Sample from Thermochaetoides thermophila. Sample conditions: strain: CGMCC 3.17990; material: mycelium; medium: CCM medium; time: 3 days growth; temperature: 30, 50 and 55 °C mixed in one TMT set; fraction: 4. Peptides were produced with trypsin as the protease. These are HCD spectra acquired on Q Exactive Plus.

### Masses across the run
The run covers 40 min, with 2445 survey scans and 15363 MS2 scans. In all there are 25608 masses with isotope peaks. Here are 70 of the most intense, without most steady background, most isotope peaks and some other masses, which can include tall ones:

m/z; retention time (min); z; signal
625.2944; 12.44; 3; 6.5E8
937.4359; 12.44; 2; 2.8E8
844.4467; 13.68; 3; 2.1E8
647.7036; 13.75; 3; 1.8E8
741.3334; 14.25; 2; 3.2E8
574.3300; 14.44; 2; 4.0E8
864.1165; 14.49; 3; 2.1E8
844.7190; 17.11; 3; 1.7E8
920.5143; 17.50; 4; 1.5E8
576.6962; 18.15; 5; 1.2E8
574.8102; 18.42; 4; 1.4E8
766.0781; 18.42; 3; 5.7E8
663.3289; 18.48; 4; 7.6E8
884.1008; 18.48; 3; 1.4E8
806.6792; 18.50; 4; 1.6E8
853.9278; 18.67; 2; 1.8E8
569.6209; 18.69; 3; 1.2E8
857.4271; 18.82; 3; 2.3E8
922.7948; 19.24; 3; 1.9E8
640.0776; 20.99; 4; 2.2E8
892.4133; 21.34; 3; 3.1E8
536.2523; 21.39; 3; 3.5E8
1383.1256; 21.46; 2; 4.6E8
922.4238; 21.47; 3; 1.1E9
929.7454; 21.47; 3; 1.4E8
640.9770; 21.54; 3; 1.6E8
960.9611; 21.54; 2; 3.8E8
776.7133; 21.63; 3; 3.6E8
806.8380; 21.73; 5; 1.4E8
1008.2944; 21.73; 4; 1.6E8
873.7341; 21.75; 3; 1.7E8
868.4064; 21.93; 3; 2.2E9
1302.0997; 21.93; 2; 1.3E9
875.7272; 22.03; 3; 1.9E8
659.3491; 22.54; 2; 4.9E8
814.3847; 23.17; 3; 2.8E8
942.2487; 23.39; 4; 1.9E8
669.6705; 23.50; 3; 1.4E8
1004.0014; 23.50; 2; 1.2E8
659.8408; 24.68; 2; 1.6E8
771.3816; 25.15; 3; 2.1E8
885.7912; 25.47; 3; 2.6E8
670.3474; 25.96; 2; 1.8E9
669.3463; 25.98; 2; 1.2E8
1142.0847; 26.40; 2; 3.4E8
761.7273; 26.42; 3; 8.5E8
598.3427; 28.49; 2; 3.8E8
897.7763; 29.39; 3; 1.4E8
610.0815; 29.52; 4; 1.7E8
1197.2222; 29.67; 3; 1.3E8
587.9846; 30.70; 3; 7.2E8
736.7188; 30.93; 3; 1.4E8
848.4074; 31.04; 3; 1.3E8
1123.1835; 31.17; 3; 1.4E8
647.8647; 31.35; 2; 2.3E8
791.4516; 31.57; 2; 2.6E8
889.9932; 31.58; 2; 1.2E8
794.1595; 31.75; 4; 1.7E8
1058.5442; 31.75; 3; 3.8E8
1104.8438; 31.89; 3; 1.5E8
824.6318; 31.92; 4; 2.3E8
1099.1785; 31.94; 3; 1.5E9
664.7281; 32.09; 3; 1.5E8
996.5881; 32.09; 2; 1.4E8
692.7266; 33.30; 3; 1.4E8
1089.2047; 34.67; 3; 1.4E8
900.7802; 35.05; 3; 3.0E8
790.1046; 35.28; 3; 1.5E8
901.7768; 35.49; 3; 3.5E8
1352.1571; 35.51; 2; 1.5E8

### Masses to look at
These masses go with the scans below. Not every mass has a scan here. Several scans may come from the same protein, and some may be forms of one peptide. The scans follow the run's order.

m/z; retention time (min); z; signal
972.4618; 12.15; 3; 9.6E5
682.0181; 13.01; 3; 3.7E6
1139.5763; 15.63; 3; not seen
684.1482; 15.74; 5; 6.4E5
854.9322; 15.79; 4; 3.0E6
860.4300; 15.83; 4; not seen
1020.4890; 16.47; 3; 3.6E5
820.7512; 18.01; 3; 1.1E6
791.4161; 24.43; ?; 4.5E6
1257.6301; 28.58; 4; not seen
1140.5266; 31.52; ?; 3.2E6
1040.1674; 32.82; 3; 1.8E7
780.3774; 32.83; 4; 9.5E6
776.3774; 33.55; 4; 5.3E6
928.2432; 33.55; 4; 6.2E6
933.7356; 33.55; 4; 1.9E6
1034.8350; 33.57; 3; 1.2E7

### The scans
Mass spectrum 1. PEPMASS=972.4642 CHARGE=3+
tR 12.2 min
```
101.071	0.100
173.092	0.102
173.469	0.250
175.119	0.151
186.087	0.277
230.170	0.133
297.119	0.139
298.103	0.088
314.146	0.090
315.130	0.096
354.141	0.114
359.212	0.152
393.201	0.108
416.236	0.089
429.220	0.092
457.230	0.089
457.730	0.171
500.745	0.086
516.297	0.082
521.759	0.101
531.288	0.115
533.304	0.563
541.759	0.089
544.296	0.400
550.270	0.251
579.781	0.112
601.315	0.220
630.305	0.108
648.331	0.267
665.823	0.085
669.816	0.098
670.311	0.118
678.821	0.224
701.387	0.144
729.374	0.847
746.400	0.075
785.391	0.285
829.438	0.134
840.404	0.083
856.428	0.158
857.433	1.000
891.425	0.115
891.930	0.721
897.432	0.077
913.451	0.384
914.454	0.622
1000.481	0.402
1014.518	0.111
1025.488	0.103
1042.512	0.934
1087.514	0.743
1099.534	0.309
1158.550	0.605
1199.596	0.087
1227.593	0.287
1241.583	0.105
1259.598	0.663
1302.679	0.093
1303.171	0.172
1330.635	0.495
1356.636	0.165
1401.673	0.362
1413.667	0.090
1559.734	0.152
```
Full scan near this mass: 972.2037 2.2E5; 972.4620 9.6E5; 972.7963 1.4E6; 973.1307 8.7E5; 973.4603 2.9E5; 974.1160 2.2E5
Rank 1: [TMT6plex]-EGQGQQGQGQEGTAATASSGAHDSSLAR
Conf.: high
From: Phosphatidylinositol 3-kinase VPS34 (CTHT_0013240, G0S1D8, Chaetomium thermophilum)
Fragment annotation: 175.119 y1, 533.304 y5, 648.331 y6, 785.391 y7, 393.201 y7(2+), 856.428 y8, 913.451 y9, 457.230 y9(2+), 1000.481 y10, 500.745 y10(2+), 1087.514 y11, 1158.550 y12, 579.781 y12(2+), 1259.598 y13, 630.305 y13(2+), 1330.635 y14, 665.823 y14(2+), 1401.673 y15, 1559.734 y17, 359.212 b1, 416.236 b2, 544.296 b3, 601.315 b4, 729.374 b5, 857.433 b6, 914.454 b7, 1042.512 b8, 1099.534 b9, 1227.593 b10, 1356.636 b11, 1413.667 b12, 1241.583 y13-18, 840.404 b6-17, 897.432 b7-17, 1025.488 b8-17, 516.297 a3, 829.438 a6, 1014.518 a8, 1199.596 a10, 173.092 internal TA, 186.087 internal GQ, 297.119 internal GQE-18, 314.146 internal QGQ, 315.130 internal GQE, 101.071 Q immonium, 230.170 whole tag

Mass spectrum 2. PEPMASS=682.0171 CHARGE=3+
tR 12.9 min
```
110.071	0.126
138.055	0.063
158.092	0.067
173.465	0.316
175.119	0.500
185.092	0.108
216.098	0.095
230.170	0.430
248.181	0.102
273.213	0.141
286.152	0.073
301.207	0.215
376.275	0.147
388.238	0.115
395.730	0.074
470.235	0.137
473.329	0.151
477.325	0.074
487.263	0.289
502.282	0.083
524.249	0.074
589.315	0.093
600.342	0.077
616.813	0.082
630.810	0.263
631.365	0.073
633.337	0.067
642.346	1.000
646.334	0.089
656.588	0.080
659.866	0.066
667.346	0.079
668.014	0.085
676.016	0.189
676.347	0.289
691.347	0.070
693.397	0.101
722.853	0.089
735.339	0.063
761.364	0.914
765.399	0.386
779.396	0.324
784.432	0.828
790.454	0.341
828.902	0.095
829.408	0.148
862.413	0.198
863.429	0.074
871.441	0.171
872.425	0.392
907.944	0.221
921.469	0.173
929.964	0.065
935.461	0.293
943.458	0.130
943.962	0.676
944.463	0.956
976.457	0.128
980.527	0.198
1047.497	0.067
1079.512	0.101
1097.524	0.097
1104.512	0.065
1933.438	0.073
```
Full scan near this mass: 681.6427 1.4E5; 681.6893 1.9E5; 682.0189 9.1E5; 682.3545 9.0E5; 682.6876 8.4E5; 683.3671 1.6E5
Rank 1: [TMT6plex]-ASGGSGDTNAGRPSLPSQR
Conf.: high
From: Mso1 N-terminal domain-containing protein (CTHT_0061660, G0SFD5, Chaetomium thermophilum)
Fragment annotation: 175.119 y1, 487.263 y4, 600.342 y5, 784.432 y7, 642.346 y12(2+), 828.902 y17(2+), 872.425 y18(2+), 301.207 b1, 388.238 b2, 502.282 b4, 589.315 b5, 646.334 b6, 761.364 b7, 862.413 b8, 976.457 b9, 1047.497 b10, 1104.512 b11, 630.810 b12(2+), 722.853 b14(2+), 779.396 b15(2+), 871.441 b17(2+), 935.461 b18(2+), 158.092 y1-17, 286.152 y2-17, 470.235 y4-17, 980.527 y9-17, 633.337 y12-18(2+), 691.347 y13-17(2+), 273.213 a1, 676.016 parent-18(3+), 676.347 parent-17(3+), 185.092 internal PS, 216.098 internal TN, 230.170 whole tag, 829.408 y17(2+)+i

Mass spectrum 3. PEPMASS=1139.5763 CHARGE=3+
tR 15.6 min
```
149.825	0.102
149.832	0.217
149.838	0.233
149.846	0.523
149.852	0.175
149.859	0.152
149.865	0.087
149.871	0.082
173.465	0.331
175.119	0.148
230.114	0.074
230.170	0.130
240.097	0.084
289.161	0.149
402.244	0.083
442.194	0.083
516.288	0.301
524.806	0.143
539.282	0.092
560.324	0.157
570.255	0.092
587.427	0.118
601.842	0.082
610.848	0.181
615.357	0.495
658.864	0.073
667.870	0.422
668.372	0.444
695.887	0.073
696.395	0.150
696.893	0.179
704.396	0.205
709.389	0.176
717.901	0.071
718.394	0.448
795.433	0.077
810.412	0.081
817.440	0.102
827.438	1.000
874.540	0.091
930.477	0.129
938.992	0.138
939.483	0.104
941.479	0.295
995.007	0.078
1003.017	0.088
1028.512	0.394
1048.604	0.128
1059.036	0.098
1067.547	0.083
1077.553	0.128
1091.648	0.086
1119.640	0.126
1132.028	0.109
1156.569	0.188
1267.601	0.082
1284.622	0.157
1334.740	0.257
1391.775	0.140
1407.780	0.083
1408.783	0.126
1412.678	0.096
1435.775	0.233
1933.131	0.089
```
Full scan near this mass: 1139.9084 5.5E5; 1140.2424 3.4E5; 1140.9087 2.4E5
Rank 1: [TMT6plex]-K[TMT6plex]EASSSATNTPTNEQQQQSNPDVNLNR
Conf.: high
From: COP9 signalosome complex subunit 6 (CTHT_0037820, G0S874, Chaetomium thermophilum)
Fragment annotation: 175.119 y1, 289.161 y2, 402.244 y3, 516.288 y4, 615.357 y5, 827.438 y7, 941.479 y8, 1028.512 y9, 1156.569 y10, 1284.622 y11, 1412.678 y12, 587.427 b1, 874.540 b4, 1048.604 b6, 524.806 b6(2+), 1119.640 b7, 560.324 b7(2+), 610.848 b8(2+), 1334.740 b9, 667.870 b9(2+), 1435.775 b10, 718.394 b10(2+), 817.440 b12(2+), 938.992 b14(2+), 1003.017 b15(2+), 810.412 y7-17, 1267.601 y11-17, 601.842 b8-18(2+), 658.864 b9-18(2+), 709.389 b10-18(2+), 930.477 b14-17(2+), 1091.648 a7, 1407.780 a10, 442.194 internal PTNE, 539.282 internal PDVNL, 570.255 internal PTNEQ, 230.170 whole tag, 668.372 b9(2+)+i, 1408.783 a10+i

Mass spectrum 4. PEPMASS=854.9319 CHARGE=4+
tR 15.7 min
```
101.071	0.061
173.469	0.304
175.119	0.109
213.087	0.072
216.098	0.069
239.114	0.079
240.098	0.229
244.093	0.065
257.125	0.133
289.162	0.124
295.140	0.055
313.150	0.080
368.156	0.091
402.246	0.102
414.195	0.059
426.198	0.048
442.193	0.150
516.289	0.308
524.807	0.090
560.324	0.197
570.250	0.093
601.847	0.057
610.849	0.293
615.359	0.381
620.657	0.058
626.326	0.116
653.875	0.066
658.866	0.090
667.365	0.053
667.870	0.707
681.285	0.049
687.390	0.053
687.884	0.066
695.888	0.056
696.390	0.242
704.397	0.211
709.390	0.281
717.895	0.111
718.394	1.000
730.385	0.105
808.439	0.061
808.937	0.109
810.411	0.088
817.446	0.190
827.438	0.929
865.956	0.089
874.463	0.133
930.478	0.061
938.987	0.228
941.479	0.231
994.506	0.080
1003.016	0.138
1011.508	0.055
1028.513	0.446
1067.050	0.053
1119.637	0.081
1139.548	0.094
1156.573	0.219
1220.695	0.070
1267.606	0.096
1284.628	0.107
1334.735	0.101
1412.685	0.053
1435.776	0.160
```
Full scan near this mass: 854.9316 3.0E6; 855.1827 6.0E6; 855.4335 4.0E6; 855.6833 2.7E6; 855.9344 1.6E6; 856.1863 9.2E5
Same neutral mass as scan 3, in a different charge state and at about the same time. The peaks in common include scan 3's y4, y5, y7, y8, y9, y10, y11 and y12.
Rank 1: [TMT6plex]-K[TMT6plex]EASSSATNTPTNEQQQQSNPDVNLNR
Conf.: high
From: COP9 signalosome complex subunit 6 (CTHT_0037820, G0S874, Chaetomium thermophilum)
Fragment annotation: 175.119 y1, 289.162 y2, 402.246 y3, 516.289 y4, 615.359 y5, 730.385 y6, 827.438 y7, 941.479 y8, 1028.513 y9, 1156.573 y10, 1284.628 y11, 1412.685 y12, 524.807 b6(2+), 1119.637 b7, 560.324 b7(2+), 1220.695 b8, 610.849 b8(2+), 1334.735 b9, 667.870 b9(2+), 1435.776 b10, 718.394 b10(2+), 817.446 b12(2+), 874.463 b13(2+), 938.987 b14(2+), 1003.016 b15(2+), 1067.050 b16(2+), 810.411 y7-17, 1139.548 y10-17, 1267.606 y11-17, 601.847 b8-18(2+), 658.866 b9-18(2+), 709.390 b10-18(2+), 808.439 b12-18(2+), 808.937 b12-17(2+), 865.956 b13-17(2+), 930.478 b14-17(2+), 994.506 b15-17(2+), 213.087 internal PD, 216.098 internal TN, 244.093 internal NE, 257.125 internal QQ, 295.140 internal NTP-18, 313.150 internal NTP, 426.198 internal NPDV, 442.193 internal PTNE, 570.250 internal PTNEQ, 101.071 Q immonium

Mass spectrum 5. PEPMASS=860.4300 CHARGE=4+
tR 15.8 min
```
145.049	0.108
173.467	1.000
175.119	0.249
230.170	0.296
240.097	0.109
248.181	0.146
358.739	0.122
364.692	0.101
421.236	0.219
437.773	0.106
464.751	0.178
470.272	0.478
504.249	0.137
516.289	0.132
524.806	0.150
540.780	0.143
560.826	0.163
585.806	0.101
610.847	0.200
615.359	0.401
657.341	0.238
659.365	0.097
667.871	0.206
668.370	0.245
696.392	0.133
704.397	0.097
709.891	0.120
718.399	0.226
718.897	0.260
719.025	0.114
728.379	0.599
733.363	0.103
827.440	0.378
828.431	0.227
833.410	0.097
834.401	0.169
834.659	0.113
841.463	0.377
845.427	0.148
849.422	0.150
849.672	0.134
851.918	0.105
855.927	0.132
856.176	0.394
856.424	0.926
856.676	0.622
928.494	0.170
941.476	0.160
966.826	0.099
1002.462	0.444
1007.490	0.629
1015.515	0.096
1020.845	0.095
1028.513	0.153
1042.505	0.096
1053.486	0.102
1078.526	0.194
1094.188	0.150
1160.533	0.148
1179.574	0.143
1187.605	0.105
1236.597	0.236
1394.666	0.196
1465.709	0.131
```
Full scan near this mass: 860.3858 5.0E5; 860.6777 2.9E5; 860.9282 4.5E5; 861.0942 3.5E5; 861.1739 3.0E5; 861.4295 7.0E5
Relative to scan 3, this peptide measures about 21.98 Da heavier. The peaks in common include that scan's b9(2+), b10(2+), y1, y4, y5, y7, y8 and y9.
Rank 1: [TMT6plex]-K[TMT6plex]EASSSATNTPTNEQQQQSNPDVNLNR + a sodium ion in place of a proton (+21.982 Da) (site open)
Conf.: fairly high
From: COP9 signalosome complex subunit 6 (CTHT_0037820, G0S874, Chaetomium thermophilum)
Fragment annotation: 175.119 y1, 516.289 y4, 615.359 y5, 827.440 y7, 941.476 y8, 1028.513 y9, 1002.462 y17(2+), 1160.533 y20(2+), 358.739 b2(2+), 437.773 b4(2+), 524.806 b6(2+), 610.847 b8(2+), 667.871 b9(2+), 718.399 b10(2+), 855.927 parent-18(4+), 856.176 parent-17(4+), 230.170 whole tag, 668.370 b9(2+)+i, 718.897 b10(2+)+i, 856.424 parent-17(4+)+i, 856.676 parent-17(4+)+2i

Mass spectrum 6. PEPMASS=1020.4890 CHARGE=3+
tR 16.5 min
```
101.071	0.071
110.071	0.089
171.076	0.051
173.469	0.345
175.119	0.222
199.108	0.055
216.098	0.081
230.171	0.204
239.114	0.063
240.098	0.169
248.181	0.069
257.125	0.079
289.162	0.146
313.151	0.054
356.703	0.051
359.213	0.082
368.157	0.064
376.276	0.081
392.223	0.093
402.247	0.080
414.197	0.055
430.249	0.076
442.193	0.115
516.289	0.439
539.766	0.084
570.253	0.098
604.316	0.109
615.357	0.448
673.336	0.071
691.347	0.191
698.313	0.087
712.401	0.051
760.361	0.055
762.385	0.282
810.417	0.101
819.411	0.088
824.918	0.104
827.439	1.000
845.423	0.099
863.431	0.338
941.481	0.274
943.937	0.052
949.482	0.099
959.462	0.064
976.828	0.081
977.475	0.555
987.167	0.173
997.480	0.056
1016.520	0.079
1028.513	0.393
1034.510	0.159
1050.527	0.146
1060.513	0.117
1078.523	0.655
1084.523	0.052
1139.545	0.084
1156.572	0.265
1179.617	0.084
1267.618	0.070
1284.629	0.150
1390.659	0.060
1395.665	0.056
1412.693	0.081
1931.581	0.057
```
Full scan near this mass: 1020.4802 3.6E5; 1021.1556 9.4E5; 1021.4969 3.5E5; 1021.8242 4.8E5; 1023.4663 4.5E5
Relative to scan 4, the neutral mass is about 357.25 Da lighter. Recurring here: scan 4's y4, y5, y7, y8, y9, y10, y11 and y12. Shifted by that mass: that scan's b7 to 762.385 (b6 here), b8 to 863.431 (b7 here), b9 to 977.475 (b8 here), b10 to 1078.523 (b9 here).
Rank 1: [TMT6plex]-EASSSATNTPTNEQQQQSNPDVNLNR
Conf.: high
From: COP9 signalosome complex subunit 6 (CTHT_0037820, G0S874, Chaetomium thermophilum)
Fragment annotation: 175.119 y1, 289.162 y2, 402.247 y3, 516.289 y4, 615.357 y5, 827.439 y7, 941.481 y8, 1028.513 y9, 1156.572 y10, 1284.629 y11, 1412.693 y12, 359.213 b1, 430.249 b2, 604.316 b4, 691.347 b5, 762.385 b6, 863.431 b7, 977.475 b8, 1078.523 b9, 1390.659 b12, 810.417 y7-17, 1139.545 y10-17, 1395.665 y12-17, 673.336 b5-18, 845.423 b7-18, 959.462 b8-18, 1060.513 b9-18, 949.482 a8, 1050.527 a9, 199.108 internal TP, 216.098 internal TN, 257.125 internal QQ, 313.151 internal NTP, 414.197 internal TNTP, 442.193 internal PTNE, 570.253 internal PTNEQ, 698.313 internal PTNEQQ, 101.071 Q immonium, 230.171 whole tag

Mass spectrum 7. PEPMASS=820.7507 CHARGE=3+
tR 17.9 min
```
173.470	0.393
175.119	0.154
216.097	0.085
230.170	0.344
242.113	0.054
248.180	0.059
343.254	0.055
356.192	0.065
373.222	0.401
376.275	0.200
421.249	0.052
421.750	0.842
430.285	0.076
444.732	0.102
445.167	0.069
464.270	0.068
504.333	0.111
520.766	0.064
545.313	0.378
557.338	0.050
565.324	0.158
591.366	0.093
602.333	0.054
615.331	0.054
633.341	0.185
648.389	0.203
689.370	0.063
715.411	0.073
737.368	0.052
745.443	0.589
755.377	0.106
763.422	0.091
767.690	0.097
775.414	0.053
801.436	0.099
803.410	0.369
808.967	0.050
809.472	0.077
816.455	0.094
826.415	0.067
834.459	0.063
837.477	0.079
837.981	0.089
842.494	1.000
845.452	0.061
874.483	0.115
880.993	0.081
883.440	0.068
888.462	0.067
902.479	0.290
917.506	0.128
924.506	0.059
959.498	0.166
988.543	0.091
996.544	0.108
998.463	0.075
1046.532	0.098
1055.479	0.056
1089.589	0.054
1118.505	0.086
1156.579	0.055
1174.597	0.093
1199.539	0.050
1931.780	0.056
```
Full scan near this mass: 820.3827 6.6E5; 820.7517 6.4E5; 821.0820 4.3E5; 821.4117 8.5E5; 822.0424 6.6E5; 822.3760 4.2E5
Rank 1: [TMT6plex]-ISN[Deamidated]GSNVGSQNDNTPPGSQK[TMT6plex]
Conf.: high
From: Transcriptional activator (CTHT_0014960, G0S1V4, Chaetomium thermophilum)
Fragment annotation: 376.275 y1, 504.333 y2, 591.366 y3, 648.389 y4, 745.443 y5, 373.222 y5(2+), 842.494 y6, 421.750 y6(2+), 343.254 b1, 430.285 b2, 545.313 b3, 602.333 b4, 689.370 b5, 803.410 b6, 902.479 b7, 959.498 b8, 1046.532 b9, 1174.597 b10, 1156.579 b10-18, 775.414 a6, 874.483 a7, 216.097 internal SQ, 242.113 internal PGS, 445.167 internal SQND, 230.170 whole tag

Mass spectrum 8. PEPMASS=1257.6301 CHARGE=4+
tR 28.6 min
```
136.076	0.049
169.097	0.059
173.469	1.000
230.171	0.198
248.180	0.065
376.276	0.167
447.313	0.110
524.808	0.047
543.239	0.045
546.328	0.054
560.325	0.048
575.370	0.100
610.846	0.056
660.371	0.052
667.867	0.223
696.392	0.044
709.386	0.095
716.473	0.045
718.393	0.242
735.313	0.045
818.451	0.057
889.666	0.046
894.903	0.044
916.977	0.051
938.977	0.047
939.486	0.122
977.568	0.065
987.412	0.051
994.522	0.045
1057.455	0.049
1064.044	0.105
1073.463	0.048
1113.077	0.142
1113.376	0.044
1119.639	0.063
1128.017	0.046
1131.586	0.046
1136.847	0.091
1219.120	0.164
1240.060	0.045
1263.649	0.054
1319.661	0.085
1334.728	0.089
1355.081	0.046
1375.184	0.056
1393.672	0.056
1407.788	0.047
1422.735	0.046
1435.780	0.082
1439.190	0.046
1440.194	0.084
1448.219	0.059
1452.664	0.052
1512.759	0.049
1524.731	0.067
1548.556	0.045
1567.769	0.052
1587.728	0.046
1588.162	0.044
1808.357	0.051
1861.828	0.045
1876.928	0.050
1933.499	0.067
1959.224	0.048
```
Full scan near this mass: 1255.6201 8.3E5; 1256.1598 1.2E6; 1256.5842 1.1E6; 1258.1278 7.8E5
Rank 1: [TMT6plex]-K[TMT6plex]EASSSATNTPTNEQQQQSNPDVNLNREETEYMSALQAK[TMT6plex] selected as M+1
Conf.: low
Other contenders: [TMT6plex]-K[TMT6plex]EASSSATNTPTN[Deamidated]EQQQQSNPDVNLNREETEYMSALQAK[TMT6plex] [very low]; [TMT6plex]-K[TMT6plex]EASSSATNTPTNEQQQQSN[Deamidated]PDVNLNREETEYMSALQAK[TMT6plex] [very low]
From: COP9 signalosome complex subunit 6 (CTHT_0037820, G0S874, Chaetomium thermophilum), if the peptide is right
Fragment annotation, assuming the first: 376.276 y1, 447.313 y2, 575.370 y3, 977.568 y7, 1113.077 y17(2+), 1219.120 y19(2+), 1319.661 y21(2+), 716.473 b2, 524.808 b6(2+), 1119.639 b7, 560.325 b7(2+), 610.846 b8(2+), 1334.728 b9, 667.867 b9(2+), 1435.780 b10, 718.393 b10(2+), 938.977 b14(2+), 1375.184 y22-17(2+), 1439.190 y23-17(2+), 709.386 b10-18(2+), 994.522 b15-17(2+), 1407.788 a10, 136.076 Y immonium, 230.171 whole tag, 939.486 b14(2+)+i

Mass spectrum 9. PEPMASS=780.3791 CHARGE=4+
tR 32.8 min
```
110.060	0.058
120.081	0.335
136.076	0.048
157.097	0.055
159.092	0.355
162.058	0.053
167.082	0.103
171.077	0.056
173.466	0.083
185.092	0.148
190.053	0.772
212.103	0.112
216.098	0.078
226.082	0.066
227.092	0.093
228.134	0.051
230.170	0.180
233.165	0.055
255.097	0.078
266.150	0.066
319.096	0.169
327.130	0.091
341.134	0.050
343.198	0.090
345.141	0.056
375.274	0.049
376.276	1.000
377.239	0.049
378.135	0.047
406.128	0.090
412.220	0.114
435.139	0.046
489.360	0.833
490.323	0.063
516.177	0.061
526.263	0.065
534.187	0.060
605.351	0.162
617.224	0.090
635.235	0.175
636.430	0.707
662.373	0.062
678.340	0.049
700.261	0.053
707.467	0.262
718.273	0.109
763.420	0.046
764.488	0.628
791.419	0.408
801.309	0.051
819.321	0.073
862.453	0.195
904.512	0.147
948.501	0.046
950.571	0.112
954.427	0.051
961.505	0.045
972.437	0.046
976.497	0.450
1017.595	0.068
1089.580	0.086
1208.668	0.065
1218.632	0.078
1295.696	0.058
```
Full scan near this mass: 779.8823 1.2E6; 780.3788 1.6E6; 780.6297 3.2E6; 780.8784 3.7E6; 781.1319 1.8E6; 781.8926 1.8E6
Rank 1: [Acetyl]-M[Oxidation]ESQTTTTTSAPSVQNTSGGGSWGAFLK[TMT6plex]
Conf.: high
From: Putative oxysterol binding protein (CTHT_0010330, G0S0K4, Chaetomium thermophilum)
Fragment annotation: 376.276 y1, 489.360 y2, 636.430 y3, 707.467 y4, 764.488 y5, 950.571 y6, 1208.668 y10, 1295.696 y11, 961.505 y17(2+), 190.053 b1, 319.096 b2, 406.128 b3, 534.187 b4, 635.235 b5, 255.097 b2-64, 516.177 b4-18, 617.224 b5-18, 718.273 b6-18, 819.321 b7-18, 162.058 a1, 378.135 a3, 157.097 internal PS-28, 167.082 internal PS-18, 185.092 internal PS, 216.098 internal SQ, 228.134 internal VQ, 327.130 internal ESQ-18, 345.141 internal ESQ, 412.220 internal PSVQ, 526.263 internal PSVQN, 120.081 F immonium, 159.092 W immonium, 230.170 whole tag

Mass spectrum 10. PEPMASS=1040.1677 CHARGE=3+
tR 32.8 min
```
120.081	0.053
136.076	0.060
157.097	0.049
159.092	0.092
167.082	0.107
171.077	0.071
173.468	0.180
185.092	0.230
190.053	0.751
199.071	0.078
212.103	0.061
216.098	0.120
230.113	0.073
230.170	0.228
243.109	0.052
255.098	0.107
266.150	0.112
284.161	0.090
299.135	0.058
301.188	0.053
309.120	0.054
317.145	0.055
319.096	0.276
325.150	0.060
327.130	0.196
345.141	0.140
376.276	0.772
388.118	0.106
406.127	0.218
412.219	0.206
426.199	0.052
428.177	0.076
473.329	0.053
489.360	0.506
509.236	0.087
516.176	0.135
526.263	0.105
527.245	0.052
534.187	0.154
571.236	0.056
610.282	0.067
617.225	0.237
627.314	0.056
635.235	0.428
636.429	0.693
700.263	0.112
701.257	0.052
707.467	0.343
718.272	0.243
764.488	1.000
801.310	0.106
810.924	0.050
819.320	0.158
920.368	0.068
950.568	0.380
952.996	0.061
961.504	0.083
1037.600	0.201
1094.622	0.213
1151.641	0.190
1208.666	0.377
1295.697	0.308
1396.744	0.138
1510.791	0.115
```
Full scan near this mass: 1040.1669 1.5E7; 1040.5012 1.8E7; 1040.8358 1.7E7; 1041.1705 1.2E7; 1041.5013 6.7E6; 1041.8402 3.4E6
The same neutral mass as scan 9, in a different charge state and at about the same time. The peaks in common include scan 9's y2, y3, y4, y5, y6, y10, y11 and y17(2+).
Rank 1: [Acetyl]-M[Oxidation]ESQTTTTTSAPSVQNTSGGGSWGAFLK[TMT6plex]
Conf.: high
From: Putative oxysterol binding protein (CTHT_0010330, G0S0K4, Chaetomium thermophilum)
Fragment annotation: 376.276 y1, 489.360 y2, 636.429 y3, 707.467 y4, 764.488 y5, 950.568 y6, 1037.600 y7, 1094.622 y8, 1151.641 y9, 1208.666 y10, 1295.697 y11, 1396.744 y12, 1510.791 y13, 961.504 y17(2+), 190.053 b1, 319.096 b2, 406.127 b3, 534.187 b4, 635.235 b5, 810.924 y14-18(2+), 952.996 y17-17(2+), 255.098 b2-64, 388.118 b3-18, 516.176 b4-18, 571.236 b5-64, 617.225 b5-18, 718.272 b6-18, 819.320 b7-18, 920.368 b8-18, 157.097 internal PS-28, 167.082 internal PS-18, 185.092 internal PS, 212.103 internal QT-18, 216.098 internal SQ, 230.113 internal QT, 243.109 internal QN, 266.150 internal PSV-18, 284.161 internal PSV, 299.135 internal SQT-18, 317.145 internal SQT, 327.130 internal ESQ-18, 345.141 internal ESQ, 412.219 internal PSVQ, 526.263 internal PSVQN, 627.314 internal PSVQNT, 120.081 F immonium, 159.092 W immonium, 230.170 whole tag

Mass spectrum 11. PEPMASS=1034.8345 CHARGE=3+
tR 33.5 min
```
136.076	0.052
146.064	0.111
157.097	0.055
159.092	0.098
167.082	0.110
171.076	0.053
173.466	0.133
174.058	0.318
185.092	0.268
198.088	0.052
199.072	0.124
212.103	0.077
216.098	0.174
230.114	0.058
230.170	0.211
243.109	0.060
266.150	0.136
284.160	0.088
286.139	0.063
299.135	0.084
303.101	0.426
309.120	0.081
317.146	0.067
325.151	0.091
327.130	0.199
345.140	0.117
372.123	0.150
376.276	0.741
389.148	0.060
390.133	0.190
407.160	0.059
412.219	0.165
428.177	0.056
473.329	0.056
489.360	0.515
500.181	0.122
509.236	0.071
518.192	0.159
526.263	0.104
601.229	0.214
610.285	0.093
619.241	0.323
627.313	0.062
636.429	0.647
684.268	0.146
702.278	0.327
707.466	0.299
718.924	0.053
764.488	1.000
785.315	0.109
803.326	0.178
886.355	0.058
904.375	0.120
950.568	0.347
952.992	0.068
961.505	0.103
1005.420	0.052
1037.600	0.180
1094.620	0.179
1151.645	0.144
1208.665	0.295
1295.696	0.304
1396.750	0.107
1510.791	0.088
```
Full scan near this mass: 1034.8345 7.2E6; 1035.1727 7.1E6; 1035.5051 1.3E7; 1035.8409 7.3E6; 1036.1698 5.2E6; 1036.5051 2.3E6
Against scan 10, the neutral mass is about 16.00 Da lighter. Shared peaks include scan 10's y7, y8, y9, y10, y11, y12, y13 and y17(2+). Shifted by that mass: scan 10's b1 to 174.058, b2 to 303.101, b3 to 390.133, b4 to 518.192, b5 to 619.241.
Rank 1: [Acetyl]-MESQTTTTTSAPSVQNTSGGGSWGAFLK[TMT6plex]
Conf.: high
From: Putative oxysterol binding protein (CTHT_0010330, G0S0K4, Chaetomium thermophilum)
Fragment annotation: 376.276 y1, 489.360 y2, 636.429 y3, 707.466 y4, 764.488 y5, 950.568 y6, 1037.600 y7, 1094.620 y8, 1151.645 y9, 1208.665 y10, 1295.696 y11, 1396.750 y12, 1510.791 y13, 961.505 y17(2+), 174.058 b1, 303.101 b2, 390.133 b3, 518.192 b4, 619.241 b5, 952.992 y17-17(2+), 372.123 b3-18, 500.181 b4-18, 601.229 b5-18, 702.278 b6-18, 803.326 b7-18, 904.375 b8-18, 1005.420 b9-18, 146.064 a1, 157.097 internal PS-28, 167.082 internal PS-18, 185.092 internal PS, 198.088 internal SQ-18, 212.103 internal QT-18, 216.098 internal SQ, 230.114 internal QT, 243.109 internal QN, 266.150 internal PSV-18, 284.160 internal PSV, 299.135 internal SQT-18, 317.146 internal SQT, 327.130 internal ESQ-18, 345.140 internal ESQ, 412.219 internal PSVQ, 526.263 internal PSVQN, 627.313 internal PSVQNT, 159.092 W immonium, 230.170 whole tag

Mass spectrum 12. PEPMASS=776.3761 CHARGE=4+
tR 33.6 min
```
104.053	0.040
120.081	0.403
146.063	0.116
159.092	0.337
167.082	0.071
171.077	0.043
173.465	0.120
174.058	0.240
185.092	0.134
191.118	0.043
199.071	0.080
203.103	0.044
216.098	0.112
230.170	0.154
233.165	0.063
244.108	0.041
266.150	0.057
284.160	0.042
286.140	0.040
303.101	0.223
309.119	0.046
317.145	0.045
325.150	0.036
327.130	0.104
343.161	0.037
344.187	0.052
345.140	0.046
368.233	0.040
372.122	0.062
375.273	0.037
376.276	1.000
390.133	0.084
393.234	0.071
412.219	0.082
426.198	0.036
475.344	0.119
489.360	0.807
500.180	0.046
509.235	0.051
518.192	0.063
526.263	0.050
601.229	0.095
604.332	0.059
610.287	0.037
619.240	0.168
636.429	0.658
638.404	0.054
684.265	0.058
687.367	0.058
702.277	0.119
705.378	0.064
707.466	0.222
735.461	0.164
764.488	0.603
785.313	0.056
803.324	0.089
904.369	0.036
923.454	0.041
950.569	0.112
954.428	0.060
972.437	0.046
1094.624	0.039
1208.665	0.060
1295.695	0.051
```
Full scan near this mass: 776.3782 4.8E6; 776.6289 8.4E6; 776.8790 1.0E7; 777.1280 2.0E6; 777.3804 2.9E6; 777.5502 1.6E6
The same neutral mass as scan 11, at another charge and at about the same time. Shared peaks include scan 11's y2, y3, y4, y5, y6, y8, y10 and y11.
Rank 1: [Acetyl]-MESQTTTTTSAPSVQNTSGGGSWGAFLK[TMT6plex]
Conf.: high
From: Putative oxysterol binding protein (CTHT_0010330, G0S0K4, Chaetomium thermophilum)
Fragment annotation: 376.276 y1, 489.360 y2, 636.429 y3, 707.466 y4, 764.488 y5, 950.569 y6, 1094.624 y8, 1208.665 y10, 1295.695 y11, 174.058 b1, 303.101 b2, 390.133 b3, 518.192 b4, 619.240 b5, 372.122 b3-18, 500.180 b4-18, 601.229 b5-18, 702.277 b6-18, 803.324 b7-18, 904.369 b8-18, 146.063 a1, 167.082 internal PS-18, 185.092 internal PS, 203.103 internal TT, 216.098 internal SQ, 244.108 internal WG, 266.150 internal PSV-18, 284.160 internal PSV, 317.145 internal SQT, 327.130 internal ESQ-18, 343.161 internal SAPS, 345.140 internal ESQ, 412.219 internal PSVQ, 526.263 internal PSVQN, 104.053 M immonium, 120.081 F immonium, 159.092 W immonium, 230.170 whole tag

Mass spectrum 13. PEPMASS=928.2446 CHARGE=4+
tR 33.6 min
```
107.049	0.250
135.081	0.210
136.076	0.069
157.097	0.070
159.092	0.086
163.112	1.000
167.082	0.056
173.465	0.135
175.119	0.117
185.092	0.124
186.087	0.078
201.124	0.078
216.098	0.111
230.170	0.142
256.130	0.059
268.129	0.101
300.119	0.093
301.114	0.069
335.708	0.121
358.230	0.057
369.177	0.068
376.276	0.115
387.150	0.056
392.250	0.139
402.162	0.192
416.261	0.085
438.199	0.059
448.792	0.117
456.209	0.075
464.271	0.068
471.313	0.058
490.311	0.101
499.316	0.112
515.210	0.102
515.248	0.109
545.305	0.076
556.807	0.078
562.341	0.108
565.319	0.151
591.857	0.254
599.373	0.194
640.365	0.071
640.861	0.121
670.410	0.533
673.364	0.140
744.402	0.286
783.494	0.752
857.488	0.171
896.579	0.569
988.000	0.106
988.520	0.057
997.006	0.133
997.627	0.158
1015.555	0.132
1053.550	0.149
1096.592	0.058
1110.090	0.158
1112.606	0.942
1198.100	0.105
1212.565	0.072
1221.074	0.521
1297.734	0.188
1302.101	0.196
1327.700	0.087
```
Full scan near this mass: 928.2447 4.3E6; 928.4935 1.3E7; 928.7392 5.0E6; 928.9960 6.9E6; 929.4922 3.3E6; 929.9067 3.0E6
Rank 1: [TMT6plex]-QLQALLTNADLVTPSTTSPSDSQPSALAQELQR
Conf.: high
From: COP9 signalosome complex subunit 6 (CTHT_0037820, G0S874, Chaetomium thermophilum)
Fragment annotation: 175.119 y1, 416.261 y3, 545.305 y4, 673.364 y5, 744.402 y6, 857.488 y7, 1015.555 y9, 1112.606 y10, 556.807 y10(2+), 1327.700 y12, 358.230 b1, 471.313 b2, 599.373 b3, 670.410 b4, 783.494 b5, 896.579 b6, 997.627 b7, 1297.734 b10, 1198.100 y23-18(2+), 157.097 internal PS-28, 167.082 internal PS-18, 185.092 internal PS, 186.087 internal NA, 201.124 internal VT, 216.098 internal TN, 256.130 internal PSA, 300.119 internal PSD, 301.114 internal NAD, 387.150 internal SPSD, 402.162 internal TNAD, 515.210 internal PSDSQ, 230.170 whole tag

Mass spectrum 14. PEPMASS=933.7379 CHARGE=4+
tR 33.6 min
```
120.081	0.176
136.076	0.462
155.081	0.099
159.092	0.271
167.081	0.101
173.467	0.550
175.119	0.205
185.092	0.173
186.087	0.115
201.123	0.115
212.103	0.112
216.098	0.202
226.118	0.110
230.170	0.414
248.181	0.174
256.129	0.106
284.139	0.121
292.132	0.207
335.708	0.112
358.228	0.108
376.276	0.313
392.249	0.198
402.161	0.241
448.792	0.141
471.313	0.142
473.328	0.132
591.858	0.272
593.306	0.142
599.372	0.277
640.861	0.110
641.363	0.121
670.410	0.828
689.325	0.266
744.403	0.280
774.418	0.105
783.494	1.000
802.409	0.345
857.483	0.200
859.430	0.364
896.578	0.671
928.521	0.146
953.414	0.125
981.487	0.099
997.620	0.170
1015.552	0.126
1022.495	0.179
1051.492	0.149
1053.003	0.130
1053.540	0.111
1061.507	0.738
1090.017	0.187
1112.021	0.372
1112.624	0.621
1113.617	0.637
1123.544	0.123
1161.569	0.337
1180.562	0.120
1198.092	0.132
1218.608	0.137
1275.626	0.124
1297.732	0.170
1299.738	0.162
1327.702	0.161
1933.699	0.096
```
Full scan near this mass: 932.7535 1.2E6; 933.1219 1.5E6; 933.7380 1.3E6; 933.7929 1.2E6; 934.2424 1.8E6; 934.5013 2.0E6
Against scan 13, the neutral mass is about 21.97 Da heavier. Shared peaks include scan 13's b6, b7, b10, y1, y6, y7, y9 and y12.
Rank 1: [TMT6plex]-QLQALLTNADLVTPSTTSPSDSQPSALAQELQR + a sodium ion in place of a proton (+21.982 Da) (site open)
Conf.: fairly high
From: COP9 signalosome complex subunit 6 (CTHT_0037820, G0S874, Chaetomium thermophilum)
Fragment annotation: 175.119 y1, 744.403 y6, 857.483 y7, 928.521 y8, 1015.552 y9, 1327.702 y12, 1061.507 y20(2+), 1112.021 y21(2+), 1161.569 y22(2+), 1275.626 y24(2+), 358.228 b1, 471.313 b2, 599.372 b3, 670.410 b4, 783.494 b5, 896.578 b6, 997.620 b7, 1297.732 b10, 1053.003 y20-17(2+), 167.081 internal PS-18, 185.092 internal PS, 186.087 internal NA, 201.123 internal VT, 216.098 internal TN, 226.118 internal QP, 256.129 internal PSA, 402.161 internal TNAD, 230.170 whole tag

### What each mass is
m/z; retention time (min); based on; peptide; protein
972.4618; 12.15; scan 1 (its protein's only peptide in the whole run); [TMT6plex]-EGQGQQGQGQEGTAATASSGAHDSSLAR; Phosphatidylinositol 3-kinase VPS34 (G0S1D8) (rests on one peptide)
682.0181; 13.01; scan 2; [TMT6plex]-ASGGSGDTNAGRPSLPSQR; Mso1 N-terminal domain-containing protein (G0SFD5)
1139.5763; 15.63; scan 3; [TMT6plex]-K[TMT6plex]EASSSATNTPTNEQQQQSNPDVNLNR; COP9 signalosome complex subunit 6 (G0S874)
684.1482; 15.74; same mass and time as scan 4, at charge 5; [TMT6plex]-K[TMT6plex]EASSSATNTPTNEQQQQSNPDVNLNR; COP9 signalosome complex subunit 6 (G0S874)
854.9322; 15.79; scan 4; [TMT6plex]-K[TMT6plex]EASSSATNTPTNEQQQQSNPDVNLNR; COP9 signalosome complex subunit 6 (G0S874)
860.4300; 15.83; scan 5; [TMT6plex]-K[TMT6plex]EASSSATNTPTNEQQQQSNPDVNLNR plus a sodium ion in place of a proton (+21.982 Da), site not determined; COP9 signalosome complex subunit 6 (G0S874)
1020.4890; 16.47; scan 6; [TMT6plex]-EASSSATNTPTNEQQQQSNPDVNLNR; COP9 signalosome complex subunit 6 (G0S874)
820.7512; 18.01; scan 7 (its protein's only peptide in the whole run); [TMT6plex]-ISN[Deamidated]GSNVGSQNDNTPPGSQK[TMT6plex]; Transcriptional activator (G0S1V4) (rests on one peptide)
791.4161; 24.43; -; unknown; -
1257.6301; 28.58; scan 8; [TMT6plex]-K[TMT6plex]EASSSATNTPTNEQQQQSNPDVNLNREETEYMSALQAK[TMT6plex] selected as M+1 (uncertain); COP9 signalosome complex subunit 6 (G0S874), if the peptide is right
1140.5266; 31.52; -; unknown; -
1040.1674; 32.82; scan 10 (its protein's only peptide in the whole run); [Acetyl]-M[Oxidation]ESQTTTTTSAPSVQNTSGGGSWGAFLK[TMT6plex]; Putative oxysterol binding protein (G0S0K4) (rests on one peptide)
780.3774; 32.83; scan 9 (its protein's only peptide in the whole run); [Acetyl]-M[Oxidation]ESQTTTTTSAPSVQNTSGGGSWGAFLK[TMT6plex]; Putative oxysterol binding protein (G0S0K4) (rests on one peptide)
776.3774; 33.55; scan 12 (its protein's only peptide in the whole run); [Acetyl]-MESQTTTTTSAPSVQNTSGGGSWGAFLK[TMT6plex]; Putative oxysterol binding protein (G0S0K4) (rests on one peptide)
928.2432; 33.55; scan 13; [TMT6plex]-QLQALLTNADLVTPSTTSPSDSQPSALAQELQR; COP9 signalosome complex subunit 6 (G0S874)
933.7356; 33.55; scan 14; [TMT6plex]-QLQALLTNADLVTPSTTSPSDSQPSALAQELQR plus a sodium ion in place of a proton (+21.982 Da), site not determined; COP9 signalosome complex subunit 6 (G0S874)
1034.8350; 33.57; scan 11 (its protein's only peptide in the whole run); [Acetyl]-MESQTTTTTSAPSVQNTSGGGSWGAFLK[TMT6plex]; Putative oxysterol binding protein (G0S0K4) (rests on one peptide)

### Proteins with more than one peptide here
- Scans 3, 4, 5, 6, 13 and 14: 3 peptides of COP9 signalosome complex subunit 6 (CTHT_0037820, G0S874, Chaetomium thermophilum). These scans cover residues 256-282 and 350-382 of its 475 residues. Scan 8 may belong here too.